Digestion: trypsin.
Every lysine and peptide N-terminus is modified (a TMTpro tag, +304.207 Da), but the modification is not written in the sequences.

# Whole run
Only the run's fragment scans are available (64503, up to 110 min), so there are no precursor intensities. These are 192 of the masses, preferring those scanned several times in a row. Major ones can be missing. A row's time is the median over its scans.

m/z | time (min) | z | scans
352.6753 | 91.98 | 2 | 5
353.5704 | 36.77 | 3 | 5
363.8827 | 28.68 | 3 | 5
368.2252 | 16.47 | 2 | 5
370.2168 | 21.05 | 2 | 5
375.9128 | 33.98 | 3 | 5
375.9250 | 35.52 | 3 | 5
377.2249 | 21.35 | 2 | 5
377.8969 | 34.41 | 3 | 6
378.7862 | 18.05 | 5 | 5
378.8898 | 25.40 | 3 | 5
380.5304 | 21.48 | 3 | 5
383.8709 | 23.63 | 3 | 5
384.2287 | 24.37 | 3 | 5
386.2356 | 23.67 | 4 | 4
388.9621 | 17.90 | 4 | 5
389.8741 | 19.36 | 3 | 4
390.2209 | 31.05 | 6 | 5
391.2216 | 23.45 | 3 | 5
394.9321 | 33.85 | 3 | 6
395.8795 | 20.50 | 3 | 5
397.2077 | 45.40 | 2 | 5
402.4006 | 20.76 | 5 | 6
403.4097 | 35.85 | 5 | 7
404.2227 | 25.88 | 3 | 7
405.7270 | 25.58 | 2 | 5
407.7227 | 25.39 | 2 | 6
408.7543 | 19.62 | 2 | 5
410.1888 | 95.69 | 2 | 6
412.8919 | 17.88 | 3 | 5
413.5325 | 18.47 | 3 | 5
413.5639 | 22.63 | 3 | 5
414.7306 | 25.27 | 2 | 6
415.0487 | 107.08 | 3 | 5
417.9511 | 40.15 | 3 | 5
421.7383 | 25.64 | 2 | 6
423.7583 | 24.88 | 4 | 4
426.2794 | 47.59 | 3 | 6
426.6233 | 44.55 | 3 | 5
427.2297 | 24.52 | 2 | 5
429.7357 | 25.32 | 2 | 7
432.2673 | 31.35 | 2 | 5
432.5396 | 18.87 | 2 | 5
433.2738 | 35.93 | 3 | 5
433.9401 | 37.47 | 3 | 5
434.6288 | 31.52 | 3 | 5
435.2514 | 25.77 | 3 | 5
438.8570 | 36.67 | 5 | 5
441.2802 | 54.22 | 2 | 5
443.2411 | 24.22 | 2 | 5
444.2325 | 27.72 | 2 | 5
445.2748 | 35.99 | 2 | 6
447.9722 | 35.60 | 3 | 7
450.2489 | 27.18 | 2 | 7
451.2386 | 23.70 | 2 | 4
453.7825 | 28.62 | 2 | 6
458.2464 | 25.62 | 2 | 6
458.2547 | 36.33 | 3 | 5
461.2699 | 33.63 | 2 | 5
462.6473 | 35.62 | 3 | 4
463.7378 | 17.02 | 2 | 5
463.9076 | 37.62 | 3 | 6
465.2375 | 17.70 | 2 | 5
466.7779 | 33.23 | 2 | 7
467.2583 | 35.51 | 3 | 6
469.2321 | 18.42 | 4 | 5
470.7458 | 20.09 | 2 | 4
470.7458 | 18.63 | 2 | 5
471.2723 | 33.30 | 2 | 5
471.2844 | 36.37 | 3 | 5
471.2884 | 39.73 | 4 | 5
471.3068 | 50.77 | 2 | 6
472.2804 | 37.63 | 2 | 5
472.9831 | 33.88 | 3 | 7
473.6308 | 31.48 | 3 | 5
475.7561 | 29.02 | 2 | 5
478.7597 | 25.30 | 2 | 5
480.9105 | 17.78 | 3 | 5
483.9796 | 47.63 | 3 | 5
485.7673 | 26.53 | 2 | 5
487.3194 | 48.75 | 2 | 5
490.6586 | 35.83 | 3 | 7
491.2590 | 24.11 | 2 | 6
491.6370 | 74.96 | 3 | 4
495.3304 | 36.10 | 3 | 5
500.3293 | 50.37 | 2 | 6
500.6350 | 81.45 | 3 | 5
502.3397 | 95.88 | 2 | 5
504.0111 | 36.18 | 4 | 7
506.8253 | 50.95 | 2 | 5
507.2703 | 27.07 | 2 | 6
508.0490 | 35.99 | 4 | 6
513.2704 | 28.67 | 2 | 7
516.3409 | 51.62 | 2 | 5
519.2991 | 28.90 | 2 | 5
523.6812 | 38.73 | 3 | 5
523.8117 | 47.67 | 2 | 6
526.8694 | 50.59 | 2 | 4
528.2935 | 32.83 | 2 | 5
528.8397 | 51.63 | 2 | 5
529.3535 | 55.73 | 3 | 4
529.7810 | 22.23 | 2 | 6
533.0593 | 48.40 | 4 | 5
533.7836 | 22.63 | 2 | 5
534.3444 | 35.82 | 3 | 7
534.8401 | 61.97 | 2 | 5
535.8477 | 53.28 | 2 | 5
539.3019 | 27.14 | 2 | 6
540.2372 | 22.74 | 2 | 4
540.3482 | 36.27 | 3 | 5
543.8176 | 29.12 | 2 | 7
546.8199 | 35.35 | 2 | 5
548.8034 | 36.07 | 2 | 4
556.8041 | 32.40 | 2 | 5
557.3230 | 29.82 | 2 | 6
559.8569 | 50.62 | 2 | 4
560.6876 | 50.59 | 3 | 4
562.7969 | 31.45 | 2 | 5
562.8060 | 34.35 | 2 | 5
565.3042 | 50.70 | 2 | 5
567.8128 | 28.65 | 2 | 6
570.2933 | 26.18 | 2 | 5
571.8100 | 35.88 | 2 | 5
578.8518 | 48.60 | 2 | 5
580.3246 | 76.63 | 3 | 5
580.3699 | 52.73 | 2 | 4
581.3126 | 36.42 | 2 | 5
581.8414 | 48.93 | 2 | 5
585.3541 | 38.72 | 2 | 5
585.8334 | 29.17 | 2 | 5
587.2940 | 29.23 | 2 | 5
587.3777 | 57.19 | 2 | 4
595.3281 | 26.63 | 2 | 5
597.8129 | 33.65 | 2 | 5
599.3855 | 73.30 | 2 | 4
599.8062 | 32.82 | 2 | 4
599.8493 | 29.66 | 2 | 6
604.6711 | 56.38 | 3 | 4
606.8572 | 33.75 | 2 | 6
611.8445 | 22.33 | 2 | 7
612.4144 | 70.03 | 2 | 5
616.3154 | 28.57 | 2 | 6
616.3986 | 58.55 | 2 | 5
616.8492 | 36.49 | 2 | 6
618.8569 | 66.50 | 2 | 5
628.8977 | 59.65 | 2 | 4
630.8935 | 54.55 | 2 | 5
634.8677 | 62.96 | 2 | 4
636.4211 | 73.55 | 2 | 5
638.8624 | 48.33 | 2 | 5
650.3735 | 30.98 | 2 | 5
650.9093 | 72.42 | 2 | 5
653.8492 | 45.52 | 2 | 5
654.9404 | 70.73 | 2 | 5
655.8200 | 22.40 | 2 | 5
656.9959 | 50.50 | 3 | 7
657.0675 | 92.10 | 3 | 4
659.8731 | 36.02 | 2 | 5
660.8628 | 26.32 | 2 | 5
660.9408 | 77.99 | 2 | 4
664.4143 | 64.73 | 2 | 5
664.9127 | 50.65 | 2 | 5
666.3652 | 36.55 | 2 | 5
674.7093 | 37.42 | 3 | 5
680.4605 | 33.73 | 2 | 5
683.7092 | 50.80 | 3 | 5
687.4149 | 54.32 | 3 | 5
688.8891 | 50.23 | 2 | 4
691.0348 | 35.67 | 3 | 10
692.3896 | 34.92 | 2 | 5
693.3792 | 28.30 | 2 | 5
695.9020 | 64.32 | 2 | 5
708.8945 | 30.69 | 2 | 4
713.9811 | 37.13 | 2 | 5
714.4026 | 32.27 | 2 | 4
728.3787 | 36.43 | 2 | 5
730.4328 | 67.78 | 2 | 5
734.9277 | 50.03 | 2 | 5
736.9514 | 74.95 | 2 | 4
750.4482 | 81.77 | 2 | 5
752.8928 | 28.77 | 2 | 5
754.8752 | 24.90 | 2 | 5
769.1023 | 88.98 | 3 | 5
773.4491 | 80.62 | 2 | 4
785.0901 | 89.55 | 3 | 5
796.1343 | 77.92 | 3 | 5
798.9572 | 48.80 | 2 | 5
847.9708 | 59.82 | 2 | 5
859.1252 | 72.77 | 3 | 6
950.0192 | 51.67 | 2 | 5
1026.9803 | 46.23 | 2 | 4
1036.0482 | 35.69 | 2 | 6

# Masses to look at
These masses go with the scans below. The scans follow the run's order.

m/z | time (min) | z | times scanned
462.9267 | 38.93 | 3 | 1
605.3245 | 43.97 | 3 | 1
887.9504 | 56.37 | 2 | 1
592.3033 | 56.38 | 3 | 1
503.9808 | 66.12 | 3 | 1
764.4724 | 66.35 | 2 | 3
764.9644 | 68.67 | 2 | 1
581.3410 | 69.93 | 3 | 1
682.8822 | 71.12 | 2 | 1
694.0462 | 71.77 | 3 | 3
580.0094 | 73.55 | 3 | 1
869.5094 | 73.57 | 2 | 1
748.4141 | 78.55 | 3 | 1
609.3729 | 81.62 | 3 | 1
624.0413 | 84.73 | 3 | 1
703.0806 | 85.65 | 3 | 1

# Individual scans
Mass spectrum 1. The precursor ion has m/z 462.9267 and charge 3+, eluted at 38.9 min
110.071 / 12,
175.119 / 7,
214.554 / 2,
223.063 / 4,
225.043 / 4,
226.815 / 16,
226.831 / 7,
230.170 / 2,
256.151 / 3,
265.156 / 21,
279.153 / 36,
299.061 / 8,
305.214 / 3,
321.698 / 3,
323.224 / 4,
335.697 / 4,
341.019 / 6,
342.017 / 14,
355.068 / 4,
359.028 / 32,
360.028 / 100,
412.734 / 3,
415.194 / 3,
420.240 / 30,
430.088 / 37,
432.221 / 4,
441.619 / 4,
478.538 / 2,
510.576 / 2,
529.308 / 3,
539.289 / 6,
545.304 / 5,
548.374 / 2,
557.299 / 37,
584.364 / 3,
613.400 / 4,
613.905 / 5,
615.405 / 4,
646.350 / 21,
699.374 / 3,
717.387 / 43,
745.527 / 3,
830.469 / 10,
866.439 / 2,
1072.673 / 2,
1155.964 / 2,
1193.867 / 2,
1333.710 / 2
Putative peptide: N[Deamidated]HIATLQER (99%)
Peak labels: y(1) = 175.12; y(3) = 432.22; y(4) = 545.30; y(5) = 646.35; y(6) = 717.39; y(7) = 830.47; b(1) = 420.24; b(2) = 557.30; b(2)^2 = 279.15; b(3)^2 = 335.70; y(3)-NH3 = 415.19; y(6)-H2O = 699.37; b(2)-H2O = 539.29; b(5)-H2O^2 = 412.73; a(2) = 529.31; imm. H = 110.07; tag ion = 305.21

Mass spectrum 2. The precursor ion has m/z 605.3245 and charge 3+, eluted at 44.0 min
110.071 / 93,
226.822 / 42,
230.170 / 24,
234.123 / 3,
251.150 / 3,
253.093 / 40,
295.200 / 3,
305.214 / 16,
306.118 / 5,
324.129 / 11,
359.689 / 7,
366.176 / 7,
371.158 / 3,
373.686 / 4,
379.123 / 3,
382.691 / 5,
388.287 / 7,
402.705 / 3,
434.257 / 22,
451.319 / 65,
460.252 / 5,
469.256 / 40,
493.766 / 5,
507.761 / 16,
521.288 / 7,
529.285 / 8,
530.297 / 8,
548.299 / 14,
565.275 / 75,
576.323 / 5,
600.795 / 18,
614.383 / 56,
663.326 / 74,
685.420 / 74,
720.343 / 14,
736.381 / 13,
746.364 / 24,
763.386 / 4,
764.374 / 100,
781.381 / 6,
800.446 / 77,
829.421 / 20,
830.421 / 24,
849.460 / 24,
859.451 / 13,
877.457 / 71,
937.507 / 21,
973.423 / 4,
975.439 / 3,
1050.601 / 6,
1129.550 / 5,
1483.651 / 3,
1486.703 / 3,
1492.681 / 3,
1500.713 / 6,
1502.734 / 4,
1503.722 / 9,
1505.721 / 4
Putative peptide: ENDTLHDAYK (99%)
Peak labels: y(1) = 451.32; y(2) = 614.38; y(3) = 685.42; y(4) = 800.45; y(5) = 937.51; y(5)^2 = 469.26; y(7)^2 = 576.32; b(1) = 434.26; b(2) = 548.30; b(3) = 663.33; b(4) = 764.37; b(5) = 877.46; b(6)^2 = 507.76; b(7) = 1129.55; b(7)^2 = 565.28; b(8)^2 = 600.80; y(5)-H2O^2 = 460.25; b(4)-H2O = 746.36; b(5)-H2O = 859.45; a(4) = 736.38; a(5) = 849.46; int LH = 251.15; int HD = 253.09; int HDA = 324.13; int LHD = 366.18; imm. H = 110.07; tag ion = 305.21

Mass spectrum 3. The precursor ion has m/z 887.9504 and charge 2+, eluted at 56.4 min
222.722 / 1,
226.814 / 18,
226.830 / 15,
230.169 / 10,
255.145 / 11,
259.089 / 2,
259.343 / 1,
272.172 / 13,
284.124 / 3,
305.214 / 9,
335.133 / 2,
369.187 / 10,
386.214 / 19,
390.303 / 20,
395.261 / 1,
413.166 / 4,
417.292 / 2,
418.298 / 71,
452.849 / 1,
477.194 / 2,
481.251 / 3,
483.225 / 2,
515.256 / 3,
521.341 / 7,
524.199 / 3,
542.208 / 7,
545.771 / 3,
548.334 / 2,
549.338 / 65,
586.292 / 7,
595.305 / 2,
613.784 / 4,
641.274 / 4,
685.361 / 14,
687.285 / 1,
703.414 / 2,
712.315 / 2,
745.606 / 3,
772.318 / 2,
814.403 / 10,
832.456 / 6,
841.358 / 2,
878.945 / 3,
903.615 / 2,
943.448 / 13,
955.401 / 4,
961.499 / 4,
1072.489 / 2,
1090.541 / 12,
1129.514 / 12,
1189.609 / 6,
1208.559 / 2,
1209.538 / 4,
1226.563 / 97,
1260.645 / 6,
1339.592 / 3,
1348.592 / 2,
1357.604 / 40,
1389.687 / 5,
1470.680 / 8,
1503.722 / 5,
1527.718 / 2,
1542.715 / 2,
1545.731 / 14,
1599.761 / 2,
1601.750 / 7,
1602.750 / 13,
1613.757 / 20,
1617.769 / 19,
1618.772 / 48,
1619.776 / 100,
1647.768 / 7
Putative peptide: LMPGEEEVAENPR (99%)
Peak labels: y(2) = 272.17; y(3) = 386.21; y(4) = 515.26; y(5) = 586.29; y(6) = 685.36; y(7) = 814.40; y(8) = 943.45; y(9) = 1072.49; y(10) = 1129.51; y(11) = 1226.56; y(11)^2 = 613.78; y(12) = 1357.60; b(1) = 418.30; b(2) = 549.34; b(4) = 703.41; b(5) = 832.46; b(6) = 961.50; b(7) = 1090.54; b(8) = 1189.61; b(9) = 1260.65; b(10) = 1389.69; b(11) = 1503.72; y(2)-NH3 = 255.15; y(3)-NH3 = 369.19; y(11)-H2O = 1208.56; y(11)-NH3 = 1209.54; y(12)-H2O = 1339.59; a(1) = 390.30; a(2) = 521.34; precursor-H2O^2 = 878.95; int PGE = 284.12; int PGEE = 413.17; int PGEEE = 542.21; int PGEEEV = 641.27; tag ion = 305.21

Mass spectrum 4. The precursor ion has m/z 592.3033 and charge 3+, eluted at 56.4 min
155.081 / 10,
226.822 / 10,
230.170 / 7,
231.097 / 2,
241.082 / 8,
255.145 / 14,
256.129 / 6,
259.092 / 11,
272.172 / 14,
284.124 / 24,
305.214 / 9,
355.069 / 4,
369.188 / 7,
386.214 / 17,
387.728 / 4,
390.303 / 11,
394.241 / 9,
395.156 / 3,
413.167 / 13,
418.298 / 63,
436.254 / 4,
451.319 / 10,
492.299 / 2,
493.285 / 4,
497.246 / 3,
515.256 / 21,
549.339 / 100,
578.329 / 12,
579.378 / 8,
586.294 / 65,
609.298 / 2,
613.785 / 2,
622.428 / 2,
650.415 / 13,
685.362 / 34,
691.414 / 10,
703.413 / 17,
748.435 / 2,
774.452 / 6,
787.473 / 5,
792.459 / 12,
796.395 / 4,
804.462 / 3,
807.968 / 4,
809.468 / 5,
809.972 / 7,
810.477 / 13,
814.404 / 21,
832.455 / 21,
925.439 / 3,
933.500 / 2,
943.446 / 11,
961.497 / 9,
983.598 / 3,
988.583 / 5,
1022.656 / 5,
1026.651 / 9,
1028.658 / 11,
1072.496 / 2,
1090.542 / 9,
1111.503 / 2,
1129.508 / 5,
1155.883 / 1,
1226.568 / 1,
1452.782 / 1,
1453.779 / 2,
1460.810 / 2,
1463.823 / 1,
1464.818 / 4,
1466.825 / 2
Same neutral mass as scan 3, at another charge and at about the same time. The peaks in common include scan 3's y(5), y(6), y(7), y(8), y(9), y(10), y(11) and y(11)^2.
Putative peptide: LMPGEEEVAENPR (99%)
Peak labels: y(2) = 272.17; y(3) = 386.21; y(4) = 515.26; y(5) = 586.29; y(6) = 685.36; y(7) = 814.40; y(8) = 943.45; y(9) = 1072.50; y(10) = 1129.51; y(11) = 1226.57; y(11)^2 = 613.79; b(1) = 418.30; b(2) = 549.34; b(4) = 703.41; b(5) = 832.46; b(6) = 961.50; b(7) = 1090.54; y(2)-NH3 = 255.15; y(3)-NH3 = 369.19; y(4)-H2O = 497.25; y(7)-H2O = 796.40; y(8)-H2O = 925.44; y(10)-H2O = 1111.50; a(1) = 390.30; a(5) = 804.46; a(6) = 933.50; int PG = 155.08; int EE-CO = 231.10; int EE-H2O = 241.08; int EE = 259.09; int PGE = 284.12; int PGEE = 413.17; tag ion = 305.21
Likely co-fragmented peptide: MAALTPVHAQK (3+, m/z 592.35): y(1) = 451.32; b(3) = 578.33; y(2) = 579.38; y(3) = 650.42; b(4) = 691.41; y(4) = 787.47; b(5) = 792.46; y(6) = 983.60; b(7) = 988.58

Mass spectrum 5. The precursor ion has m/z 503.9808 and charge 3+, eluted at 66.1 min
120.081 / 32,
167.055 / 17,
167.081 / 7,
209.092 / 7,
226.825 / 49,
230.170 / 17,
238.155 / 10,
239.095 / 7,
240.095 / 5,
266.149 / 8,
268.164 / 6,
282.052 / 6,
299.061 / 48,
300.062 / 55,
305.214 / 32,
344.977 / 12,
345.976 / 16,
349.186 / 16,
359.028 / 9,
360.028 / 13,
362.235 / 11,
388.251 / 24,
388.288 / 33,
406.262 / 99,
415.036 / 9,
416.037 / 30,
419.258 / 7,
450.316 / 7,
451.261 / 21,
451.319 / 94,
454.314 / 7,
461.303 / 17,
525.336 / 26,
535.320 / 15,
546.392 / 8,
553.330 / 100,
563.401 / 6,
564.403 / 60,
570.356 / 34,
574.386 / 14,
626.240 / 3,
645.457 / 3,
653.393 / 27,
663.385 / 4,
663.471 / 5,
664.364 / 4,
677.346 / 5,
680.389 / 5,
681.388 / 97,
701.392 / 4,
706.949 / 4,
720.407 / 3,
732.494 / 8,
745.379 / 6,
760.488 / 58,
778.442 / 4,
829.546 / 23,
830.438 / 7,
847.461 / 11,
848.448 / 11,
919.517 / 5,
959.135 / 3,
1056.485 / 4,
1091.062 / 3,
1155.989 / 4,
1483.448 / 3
Putative peptide: TFQPS[Dehydrated]VLK (90%)
Peak labels: y(1) = 451.32; y(2) = 564.40; y(3) = 663.47; y(4) = 732.49; y(5) = 829.55; b(1) = 406.26; b(2) = 553.33; b(3) = 681.39; b(4) = 778.44; b(5) = 847.46; y(2)-H2O = 546.39; y(3)-H2O = 645.46; b(2)-H2O = 535.32; b(3)-NH3 = 664.36; b(5)-NH3 = 830.44; a(2) = 525.34; a(3) = 653.39; int PS[Dehydrated] = 167.08; int PS[Dehydrated]V = 266.15; imm. F = 120.08; tag ion = 305.21

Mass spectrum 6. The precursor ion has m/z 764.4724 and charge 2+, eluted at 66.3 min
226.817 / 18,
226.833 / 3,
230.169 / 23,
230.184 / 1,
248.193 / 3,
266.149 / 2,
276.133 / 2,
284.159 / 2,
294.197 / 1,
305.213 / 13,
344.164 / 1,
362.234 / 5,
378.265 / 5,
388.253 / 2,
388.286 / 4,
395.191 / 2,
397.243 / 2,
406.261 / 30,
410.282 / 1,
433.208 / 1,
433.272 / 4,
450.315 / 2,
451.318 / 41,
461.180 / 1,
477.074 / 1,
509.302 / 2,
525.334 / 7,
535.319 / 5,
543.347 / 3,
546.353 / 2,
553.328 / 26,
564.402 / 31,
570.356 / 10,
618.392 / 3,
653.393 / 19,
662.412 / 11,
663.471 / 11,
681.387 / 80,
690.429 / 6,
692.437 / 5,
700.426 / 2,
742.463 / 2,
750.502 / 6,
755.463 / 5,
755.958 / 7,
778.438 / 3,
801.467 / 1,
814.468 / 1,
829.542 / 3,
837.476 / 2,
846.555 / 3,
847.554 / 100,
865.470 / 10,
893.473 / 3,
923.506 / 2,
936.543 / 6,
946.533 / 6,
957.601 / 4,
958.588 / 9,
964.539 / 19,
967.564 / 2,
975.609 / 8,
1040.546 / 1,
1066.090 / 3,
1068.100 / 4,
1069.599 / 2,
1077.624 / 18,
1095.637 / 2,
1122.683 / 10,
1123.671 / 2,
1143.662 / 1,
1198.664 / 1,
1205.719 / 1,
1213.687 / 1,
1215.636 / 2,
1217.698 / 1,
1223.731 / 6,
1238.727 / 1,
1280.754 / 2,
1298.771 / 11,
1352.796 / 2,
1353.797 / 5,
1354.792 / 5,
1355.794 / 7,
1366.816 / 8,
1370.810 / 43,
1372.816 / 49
Compared with scan 5, the neutral mass is about 18.01 Da heavier. Recurring here: scan 5's b(1), b(2), b(3), b(4), y(1), y(2) and y(3). Shifted by that mass: that scan's b(5) to 865.47, y(4) to 750.50, y(5) to 847.55.
Putative peptide: TFQPSVLK (99%)
Peak labels: y(1) = 451.32; y(2) = 564.40; y(3) = 663.47; y(4) = 750.50; y(5) = 847.55; y(6) = 975.61; y(7) = 1122.68; b(1) = 406.26; b(2) = 553.33; b(3) = 681.39; b(4) = 778.44; b(5) = 865.47; b(6) = 964.54; b(7) = 1077.62; y(5)-H2O = 829.54; y(6)-H2O = 957.60; y(6)-NH3 = 958.59; b(2)-H2O = 535.32; b(6)-H2O = 946.53; a(1) = 378.27; a(2) = 525.33; a(3) = 653.39; a(5) = 837.48; a(6) = 936.54; precursor-H2O^2 = 755.46; precursor-NH3^2 = 755.96; int PSV-H2O = 266.15; int FQ = 276.13; int PSV = 284.16; int PSVL = 397.24; tag ion = 305.21

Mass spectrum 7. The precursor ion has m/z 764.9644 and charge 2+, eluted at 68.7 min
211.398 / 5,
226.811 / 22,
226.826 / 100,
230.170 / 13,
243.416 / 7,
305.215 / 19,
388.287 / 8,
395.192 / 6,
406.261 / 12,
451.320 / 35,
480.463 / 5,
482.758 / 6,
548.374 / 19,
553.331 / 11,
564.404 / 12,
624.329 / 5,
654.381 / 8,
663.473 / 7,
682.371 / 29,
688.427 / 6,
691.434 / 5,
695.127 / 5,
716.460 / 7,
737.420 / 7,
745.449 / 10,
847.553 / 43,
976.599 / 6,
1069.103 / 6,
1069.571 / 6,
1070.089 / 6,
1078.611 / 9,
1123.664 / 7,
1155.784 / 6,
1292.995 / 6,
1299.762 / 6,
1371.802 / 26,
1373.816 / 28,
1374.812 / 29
Relative to scan 6, this peptide measures about 0.98 Da heavier. Recurring here: scan 6's b(1), b(2), y(1), y(2), y(3) and y(5). Moved by the same mass: that scan's b(3) to 682.37, b(7) to 1078.61, y(6) to 976.60, y(7) to 1123.66.
Putative peptide: TFQ[Deamidated]PSVLK (99%)
Peak labels: y(1) = 451.32; y(2) = 564.40; y(3) = 663.47; y(5) = 847.55; y(6) = 976.60; y(7) = 1123.66; b(1) = 406.26; b(2) = 553.33; b(3) = 682.37; b(7) = 1078.61; a(3) = 654.38; tag ion = 305.22

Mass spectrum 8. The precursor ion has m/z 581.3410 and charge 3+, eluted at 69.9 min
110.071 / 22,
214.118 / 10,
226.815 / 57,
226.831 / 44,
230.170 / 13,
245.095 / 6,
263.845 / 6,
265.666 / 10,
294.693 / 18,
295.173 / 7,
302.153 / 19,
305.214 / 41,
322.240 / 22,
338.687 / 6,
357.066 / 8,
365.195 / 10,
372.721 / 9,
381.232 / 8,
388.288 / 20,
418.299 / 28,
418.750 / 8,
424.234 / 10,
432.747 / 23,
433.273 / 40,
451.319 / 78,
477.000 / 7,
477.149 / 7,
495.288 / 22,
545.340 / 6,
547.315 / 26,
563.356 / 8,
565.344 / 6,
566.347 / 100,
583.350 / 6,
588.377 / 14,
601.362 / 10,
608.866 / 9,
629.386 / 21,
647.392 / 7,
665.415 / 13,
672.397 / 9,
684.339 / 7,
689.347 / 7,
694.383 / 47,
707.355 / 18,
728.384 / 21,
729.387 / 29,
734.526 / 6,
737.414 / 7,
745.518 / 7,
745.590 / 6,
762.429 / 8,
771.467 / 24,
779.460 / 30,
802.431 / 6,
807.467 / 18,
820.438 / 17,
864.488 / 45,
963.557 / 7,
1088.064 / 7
Putative peptide: W[Trp->Kynurenin]AQLGVNVDK (90%)
Peak labels: y(1) = 451.32; y(2) = 566.35; y(3) = 665.42; y(4) = 779.46; b(1) = 495.29; b(3) = 694.38; b(4) = 807.47; b(5) = 864.49; b(6) = 963.56; y(4)-NH3 = 762.43; tag ion = 305.21

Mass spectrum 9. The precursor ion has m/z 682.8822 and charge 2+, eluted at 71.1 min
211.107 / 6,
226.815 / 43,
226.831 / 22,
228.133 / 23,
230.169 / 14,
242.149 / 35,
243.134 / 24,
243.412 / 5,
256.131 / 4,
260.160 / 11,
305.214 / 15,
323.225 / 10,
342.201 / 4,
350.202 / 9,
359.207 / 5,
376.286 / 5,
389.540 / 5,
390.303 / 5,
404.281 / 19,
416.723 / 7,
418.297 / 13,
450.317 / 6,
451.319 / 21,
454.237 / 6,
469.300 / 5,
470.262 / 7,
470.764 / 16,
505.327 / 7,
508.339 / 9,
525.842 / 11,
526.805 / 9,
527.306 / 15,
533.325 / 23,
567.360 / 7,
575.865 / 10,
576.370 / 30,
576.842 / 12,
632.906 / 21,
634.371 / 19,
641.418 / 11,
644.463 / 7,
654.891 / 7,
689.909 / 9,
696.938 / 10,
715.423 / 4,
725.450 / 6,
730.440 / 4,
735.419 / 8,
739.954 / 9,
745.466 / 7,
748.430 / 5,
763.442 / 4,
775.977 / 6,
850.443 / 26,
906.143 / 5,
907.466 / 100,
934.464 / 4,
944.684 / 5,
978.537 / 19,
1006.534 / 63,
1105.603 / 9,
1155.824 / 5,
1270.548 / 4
Putative peptide: VETTDGVVQL (99%)
Peak labels: y(2) = 260.16; b(1) = 404.28; b(2) = 533.33; b(3) = 634.37; b(4) = 735.42; b(5) = 850.44; b(6) = 907.47; b(7) = 1006.53; b(8) = 1105.60; y(2)-H2O = 242.15; y(2)-NH3 = 243.13; y(3)-NH3 = 342.20; a(1) = 376.29; a(2) = 505.33; a(7) = 978.54; tag ion = 305.21

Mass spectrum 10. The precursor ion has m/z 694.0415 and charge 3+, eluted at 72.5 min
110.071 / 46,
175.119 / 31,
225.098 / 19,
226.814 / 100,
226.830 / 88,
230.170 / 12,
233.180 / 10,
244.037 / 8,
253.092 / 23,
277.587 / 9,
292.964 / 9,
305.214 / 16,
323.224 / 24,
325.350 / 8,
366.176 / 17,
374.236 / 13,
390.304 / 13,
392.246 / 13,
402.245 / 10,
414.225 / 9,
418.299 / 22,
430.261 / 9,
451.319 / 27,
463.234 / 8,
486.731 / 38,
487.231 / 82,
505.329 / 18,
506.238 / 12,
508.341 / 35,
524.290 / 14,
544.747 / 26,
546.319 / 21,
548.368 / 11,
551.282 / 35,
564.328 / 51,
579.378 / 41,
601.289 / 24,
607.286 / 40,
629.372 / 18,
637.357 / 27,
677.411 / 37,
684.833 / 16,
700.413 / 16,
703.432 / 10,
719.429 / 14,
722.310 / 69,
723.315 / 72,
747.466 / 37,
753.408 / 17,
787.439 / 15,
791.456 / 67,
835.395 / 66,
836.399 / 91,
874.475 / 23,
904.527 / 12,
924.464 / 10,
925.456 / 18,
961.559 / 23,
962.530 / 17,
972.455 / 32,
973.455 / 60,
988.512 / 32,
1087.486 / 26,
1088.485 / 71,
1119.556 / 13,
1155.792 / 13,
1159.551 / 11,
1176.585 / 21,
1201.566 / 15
Putative peptide: TASINLGMNSSALNIGGR (99%)
Peak labels: y(1) = 175.12; y(4) = 402.25; y(6) = 629.37; y(7) = 700.41; y(8) = 787.44; y(9) = 874.48; y(10) = 988.51; y(11) = 1119.56; y(12) = 1176.59; b(3) = 564.33; b(4) = 677.41; b(5) = 791.46; b(6) = 904.53; b(7) = 961.56; y(11)-H2O^2 = 551.28; y(12)-NH3 = 1159.55; b(3)-H2O = 546.32; tag ion = 305.21

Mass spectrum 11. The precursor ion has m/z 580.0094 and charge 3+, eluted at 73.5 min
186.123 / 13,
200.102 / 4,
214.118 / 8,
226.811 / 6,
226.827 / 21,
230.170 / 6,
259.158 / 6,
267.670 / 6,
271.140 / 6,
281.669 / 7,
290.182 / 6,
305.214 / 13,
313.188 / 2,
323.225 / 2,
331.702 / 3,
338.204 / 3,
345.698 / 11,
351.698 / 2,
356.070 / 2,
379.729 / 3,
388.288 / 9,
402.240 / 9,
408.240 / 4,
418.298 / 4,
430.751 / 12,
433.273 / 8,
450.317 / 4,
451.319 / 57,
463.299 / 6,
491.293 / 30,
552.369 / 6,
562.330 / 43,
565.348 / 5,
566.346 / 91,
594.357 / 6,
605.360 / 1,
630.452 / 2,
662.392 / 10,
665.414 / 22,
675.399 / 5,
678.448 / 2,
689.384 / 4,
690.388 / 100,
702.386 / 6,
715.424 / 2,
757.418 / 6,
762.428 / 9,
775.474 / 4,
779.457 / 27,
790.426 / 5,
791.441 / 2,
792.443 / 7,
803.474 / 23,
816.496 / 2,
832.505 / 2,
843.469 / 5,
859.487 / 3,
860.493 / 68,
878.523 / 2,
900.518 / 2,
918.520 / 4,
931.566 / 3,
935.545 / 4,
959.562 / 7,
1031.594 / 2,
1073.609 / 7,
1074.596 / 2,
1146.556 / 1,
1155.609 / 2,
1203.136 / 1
Relative to scan 8, this peptide measures about 3.99 Da lighter. Recurring here: scan 8's y(1), y(2), y(3) and y(4). Moved by the same mass: that scan's b(1) to 491.29, b(3) to 690.39, b(4) to 803.47, b(5) to 860.49, b(6) to 959.56.
Putative peptide: WAQLGVNVDK (99%)
Peak labels: y(1) = 451.32; y(2) = 566.35; y(3) = 665.41; y(4) = 779.46; y(5) = 878.52; y(6) = 935.55; b(1) = 491.29; b(2) = 562.33; b(3) = 690.39; b(4) = 803.47; b(5) = 860.49; b(6) = 959.56; b(7) = 1073.61; y(4)-NH3 = 762.43; y(6)-NH3 = 918.52; b(5)-NH3 = 843.47; a(1) = 463.30; a(3) = 662.39; a(4) = 775.47; a(6) = 931.57; int VN-CO = 186.12; int AQ = 200.10; int VN = 214.12; int GVN = 271.14; int AQL = 313.19; tag ion = 305.21

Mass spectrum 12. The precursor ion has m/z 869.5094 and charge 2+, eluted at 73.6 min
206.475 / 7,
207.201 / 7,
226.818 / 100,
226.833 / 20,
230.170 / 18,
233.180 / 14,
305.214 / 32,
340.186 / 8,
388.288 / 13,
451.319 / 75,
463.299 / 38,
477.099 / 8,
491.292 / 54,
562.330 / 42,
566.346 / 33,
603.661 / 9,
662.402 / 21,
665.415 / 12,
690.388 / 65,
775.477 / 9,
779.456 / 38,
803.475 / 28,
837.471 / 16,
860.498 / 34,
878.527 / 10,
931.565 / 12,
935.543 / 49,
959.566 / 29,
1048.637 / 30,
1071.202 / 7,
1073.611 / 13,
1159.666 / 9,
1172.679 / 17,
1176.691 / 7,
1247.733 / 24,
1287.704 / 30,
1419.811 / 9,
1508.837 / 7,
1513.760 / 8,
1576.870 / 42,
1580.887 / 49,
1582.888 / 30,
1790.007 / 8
The same neutral mass as scan 11, at another charge and at about the same time. Recurring here: scan 11's b(6), b(7), y(1), y(2), y(3), y(4), y(5) and y(6).
Putative peptide: WAQLGVNVDK (99%)
Peak labels: y(1) = 451.32; y(2) = 566.35; y(3) = 665.42; y(4) = 779.46; y(5) = 878.53; y(6) = 935.54; y(7) = 1048.64; y(8) = 1176.69; y(9) = 1247.73; b(1) = 491.29; b(2) = 562.33; b(3) = 690.39; b(4) = 803.48; b(5) = 860.50; b(6) = 959.57; b(7) = 1073.61; b(8) = 1172.68; b(9) = 1287.70; y(8)-NH3 = 1159.67; a(1) = 463.30; a(3) = 662.40; a(4) = 775.48; a(6) = 931.57; tag ion = 305.21

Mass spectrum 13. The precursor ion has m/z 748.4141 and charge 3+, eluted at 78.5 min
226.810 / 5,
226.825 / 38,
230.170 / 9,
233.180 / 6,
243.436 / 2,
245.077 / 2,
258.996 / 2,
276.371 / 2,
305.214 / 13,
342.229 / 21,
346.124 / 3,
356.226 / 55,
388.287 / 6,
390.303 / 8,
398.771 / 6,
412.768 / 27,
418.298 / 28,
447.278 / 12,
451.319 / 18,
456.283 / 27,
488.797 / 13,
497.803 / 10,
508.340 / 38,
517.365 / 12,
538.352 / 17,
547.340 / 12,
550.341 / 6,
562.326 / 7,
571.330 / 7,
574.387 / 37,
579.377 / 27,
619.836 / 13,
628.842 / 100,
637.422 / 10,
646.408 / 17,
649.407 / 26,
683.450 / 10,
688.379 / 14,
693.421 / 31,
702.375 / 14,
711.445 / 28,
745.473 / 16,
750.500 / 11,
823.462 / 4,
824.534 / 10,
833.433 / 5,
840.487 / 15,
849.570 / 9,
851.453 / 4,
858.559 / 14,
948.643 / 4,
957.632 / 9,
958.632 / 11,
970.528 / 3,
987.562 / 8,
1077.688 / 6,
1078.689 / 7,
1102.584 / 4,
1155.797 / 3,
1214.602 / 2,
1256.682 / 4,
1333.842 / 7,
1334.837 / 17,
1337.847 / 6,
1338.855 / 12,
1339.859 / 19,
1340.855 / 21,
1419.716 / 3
Putative peptide: LVGHLSTEDFFNAGK (99%)
Peak labels: y(1) = 451.32; y(2) = 508.34; y(3) = 579.38; y(4) = 693.42; y(5) = 840.49; y(6) = 987.56; y(7) = 1102.58; y(10) = 1419.72; b(1) = 418.30; b(2) = 517.37; b(3) = 574.39; b(4) = 711.45; b(4)^2 = 356.23; b(5) = 824.53; b(5)^2 = 412.77; b(6)^2 = 456.28; b(8)^2 = 571.33; b(9) = 1256.68; b(9)^2 = 628.84; b(10)^2 = 702.38; y(5)-NH3 = 823.46; y(6)-NH3 = 970.53; y(8)-NH3 = 1214.60; b(6)-H2O^2 = 447.28; b(7)-H2O^2 = 497.80; b(8)-H2O^2 = 562.33; b(9)-H2O^2 = 619.84; a(1) = 390.30; a(4) = 683.45; int ED = 245.08; int TED = 346.12; tag ion = 305.21
Likely co-fragmented peptide: IEVVLVSK (2+, m/z 747.99): y(2) = 538.35; b(2) = 547.34; y(3) = 637.42; b(3) = 646.41; b(4) = 745.47; y(4) = 750.50; y(5) = 849.57; b(5) = 858.56; y(6) = 948.64; b(6) = 957.63; y(7) = 1077.69

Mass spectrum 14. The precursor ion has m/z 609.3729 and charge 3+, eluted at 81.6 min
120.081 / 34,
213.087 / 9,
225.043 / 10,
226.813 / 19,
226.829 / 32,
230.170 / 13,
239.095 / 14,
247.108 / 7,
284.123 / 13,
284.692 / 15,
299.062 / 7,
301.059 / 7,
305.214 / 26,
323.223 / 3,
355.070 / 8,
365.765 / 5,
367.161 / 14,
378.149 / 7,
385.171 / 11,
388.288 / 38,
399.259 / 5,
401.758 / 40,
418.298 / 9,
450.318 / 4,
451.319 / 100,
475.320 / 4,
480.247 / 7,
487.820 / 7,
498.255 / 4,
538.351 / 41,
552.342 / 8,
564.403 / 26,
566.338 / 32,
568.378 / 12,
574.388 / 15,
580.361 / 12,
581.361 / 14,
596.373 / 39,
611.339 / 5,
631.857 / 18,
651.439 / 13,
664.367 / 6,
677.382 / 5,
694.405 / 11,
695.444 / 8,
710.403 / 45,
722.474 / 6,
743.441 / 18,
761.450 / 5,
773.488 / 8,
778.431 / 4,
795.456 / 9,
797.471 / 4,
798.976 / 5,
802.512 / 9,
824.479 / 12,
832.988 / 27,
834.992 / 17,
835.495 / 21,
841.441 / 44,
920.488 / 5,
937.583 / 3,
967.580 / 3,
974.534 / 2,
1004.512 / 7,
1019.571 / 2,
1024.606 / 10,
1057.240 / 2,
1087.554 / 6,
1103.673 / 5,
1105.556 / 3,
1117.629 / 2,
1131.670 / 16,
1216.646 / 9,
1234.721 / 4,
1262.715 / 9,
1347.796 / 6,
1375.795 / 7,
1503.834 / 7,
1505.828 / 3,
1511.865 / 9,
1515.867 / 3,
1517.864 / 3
Putative peptide: RIIDSLEMLK (98%)
Peak labels: y(1) = 451.32; y(2) = 564.40; y(3) = 695.44; y(4) = 824.48; y(6) = 1024.61; b(4) = 802.51; b(4)^2 = 401.76; b(7) = 1131.67; b(7)^2 = 566.34; b(8) = 1262.72; b(8)^2 = 631.86; b(9) = 1375.80; y(9)-H2O = 1347.80; a(7) = 1103.67; a(8) = 1234.72; tag ion = 305.21

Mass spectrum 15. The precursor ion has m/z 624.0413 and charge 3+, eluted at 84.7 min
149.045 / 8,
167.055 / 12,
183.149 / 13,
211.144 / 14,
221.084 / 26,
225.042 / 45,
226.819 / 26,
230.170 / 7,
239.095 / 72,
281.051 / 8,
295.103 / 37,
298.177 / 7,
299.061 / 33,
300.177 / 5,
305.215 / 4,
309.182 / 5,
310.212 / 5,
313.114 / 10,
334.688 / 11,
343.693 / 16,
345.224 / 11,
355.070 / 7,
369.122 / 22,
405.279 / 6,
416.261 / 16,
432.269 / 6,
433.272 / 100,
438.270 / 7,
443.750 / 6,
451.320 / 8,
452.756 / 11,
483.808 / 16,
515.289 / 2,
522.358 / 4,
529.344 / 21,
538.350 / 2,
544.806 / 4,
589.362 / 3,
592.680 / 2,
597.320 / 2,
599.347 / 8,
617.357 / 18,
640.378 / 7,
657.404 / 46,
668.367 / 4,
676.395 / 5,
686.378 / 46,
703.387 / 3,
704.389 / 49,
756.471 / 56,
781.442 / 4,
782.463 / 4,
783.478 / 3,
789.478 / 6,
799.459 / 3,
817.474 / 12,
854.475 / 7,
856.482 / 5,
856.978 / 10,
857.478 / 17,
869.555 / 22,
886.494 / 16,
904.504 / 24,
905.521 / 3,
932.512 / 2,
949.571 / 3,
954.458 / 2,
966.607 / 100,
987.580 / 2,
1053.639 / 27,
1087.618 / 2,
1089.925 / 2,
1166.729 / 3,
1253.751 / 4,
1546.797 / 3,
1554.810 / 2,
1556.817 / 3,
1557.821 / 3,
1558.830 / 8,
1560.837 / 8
Putative peptide: QPSSLSPLVQLAGIR (99%)
Peak labels: y(3) = 345.22; y(4) = 416.26; y(5) = 529.34; y(6) = 657.40; y(7) = 756.47; y(8) = 869.56; y(9) = 966.61; y(9)^2 = 483.81; y(10) = 1053.64; y(11) = 1166.73; y(12) = 1253.75; b(1) = 433.27; b(3) = 617.36; b(4) = 704.39; b(5) = 817.47; b(6) = 904.50; y(6)-NH3 = 640.38; b(3)-H2O = 599.35; b(4)-H2O = 686.38; b(5)-H2O = 799.46; b(6)-H2O = 886.49; a(1) = 405.28; a(3) = 589.36; a(4) = 676.40; a(5) = 789.48; int PL-CO = 183.15; int PL = 211.14; int LSP = 298.18; int PLV = 310.21; int PLVQ = 438.27; tag ion = 305.22

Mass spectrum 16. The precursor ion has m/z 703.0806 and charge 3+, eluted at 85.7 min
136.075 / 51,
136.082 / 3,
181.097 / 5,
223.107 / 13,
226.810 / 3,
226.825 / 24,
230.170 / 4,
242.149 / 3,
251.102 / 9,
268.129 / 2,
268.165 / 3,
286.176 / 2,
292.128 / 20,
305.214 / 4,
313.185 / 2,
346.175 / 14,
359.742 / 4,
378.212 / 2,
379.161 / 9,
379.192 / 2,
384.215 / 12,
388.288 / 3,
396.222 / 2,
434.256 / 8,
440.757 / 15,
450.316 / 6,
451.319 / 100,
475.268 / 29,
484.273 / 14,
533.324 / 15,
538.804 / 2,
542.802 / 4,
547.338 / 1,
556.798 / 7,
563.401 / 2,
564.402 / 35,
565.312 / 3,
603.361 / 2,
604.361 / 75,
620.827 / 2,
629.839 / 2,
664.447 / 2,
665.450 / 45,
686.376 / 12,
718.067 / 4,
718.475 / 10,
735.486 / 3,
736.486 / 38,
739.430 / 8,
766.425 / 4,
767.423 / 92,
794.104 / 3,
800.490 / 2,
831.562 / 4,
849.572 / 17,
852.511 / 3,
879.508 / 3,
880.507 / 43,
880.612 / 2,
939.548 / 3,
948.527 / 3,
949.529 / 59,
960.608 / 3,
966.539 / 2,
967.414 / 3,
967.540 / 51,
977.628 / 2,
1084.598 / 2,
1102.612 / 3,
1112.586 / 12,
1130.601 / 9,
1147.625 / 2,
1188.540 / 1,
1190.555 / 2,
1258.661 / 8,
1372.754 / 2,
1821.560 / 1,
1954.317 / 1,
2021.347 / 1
Putative peptide: EVAYLSYQLATIK (99%)
Peak labels: y(1) = 451.32; y(2) = 564.40; y(3) = 665.45; y(4) = 736.49; y(5) = 849.57; y(6) = 977.63; b(1) = 434.26; b(2) = 533.32; b(3) = 604.36; b(4) = 767.42; b(5) = 880.51; b(6) = 967.54; b(7) = 1130.60; b(8) = 1258.66; y(4)-H2O = 718.48; y(4)-H2O^2 = 359.74; y(5)-H2O = 831.56; y(6)-NH3 = 960.61; b(6)-H2O = 949.53; b(7)-H2O = 1112.59; a(4) = 739.43; a(5) = 852.51; a(6) = 939.55; a(7) = 1102.61; int SY-CO = 223.11; int QL = 242.15; int SY = 251.10; int LAT-H2O = 268.17; int LAT = 286.18; int YQ = 292.13; int QLA = 313.19; int SYQ = 379.16; imm. Y = 136.08; tag ion = 305.21

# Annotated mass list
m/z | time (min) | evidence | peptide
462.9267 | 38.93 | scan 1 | N[Deamidated]HIATLQER
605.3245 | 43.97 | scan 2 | ENDTLHDAYK
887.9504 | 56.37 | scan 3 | LMPGEEEVAENPR
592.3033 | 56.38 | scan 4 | LMPGEEEVAENPR
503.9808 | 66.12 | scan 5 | TFQPS[Dehydrated]VLK
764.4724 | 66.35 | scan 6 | TFQPSVLK
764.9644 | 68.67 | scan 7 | TFQ[Deamidated]PSVLK
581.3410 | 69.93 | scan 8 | W[Trp->Kynurenin]AQLGVNVDK
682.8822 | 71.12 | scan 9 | VETTDGVVQL
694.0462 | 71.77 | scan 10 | TASINLGMNSSALNIGGR
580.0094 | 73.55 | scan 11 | WAQLGVNVDK
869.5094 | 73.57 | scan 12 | WAQLGVNVDK
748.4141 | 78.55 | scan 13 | LVGHLSTEDFFNAGK
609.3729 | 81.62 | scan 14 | RIIDSLEMLK
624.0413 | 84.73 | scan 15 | QPSSLSPLVQLAGIR
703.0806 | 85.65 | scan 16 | EVAYLSYQLATIK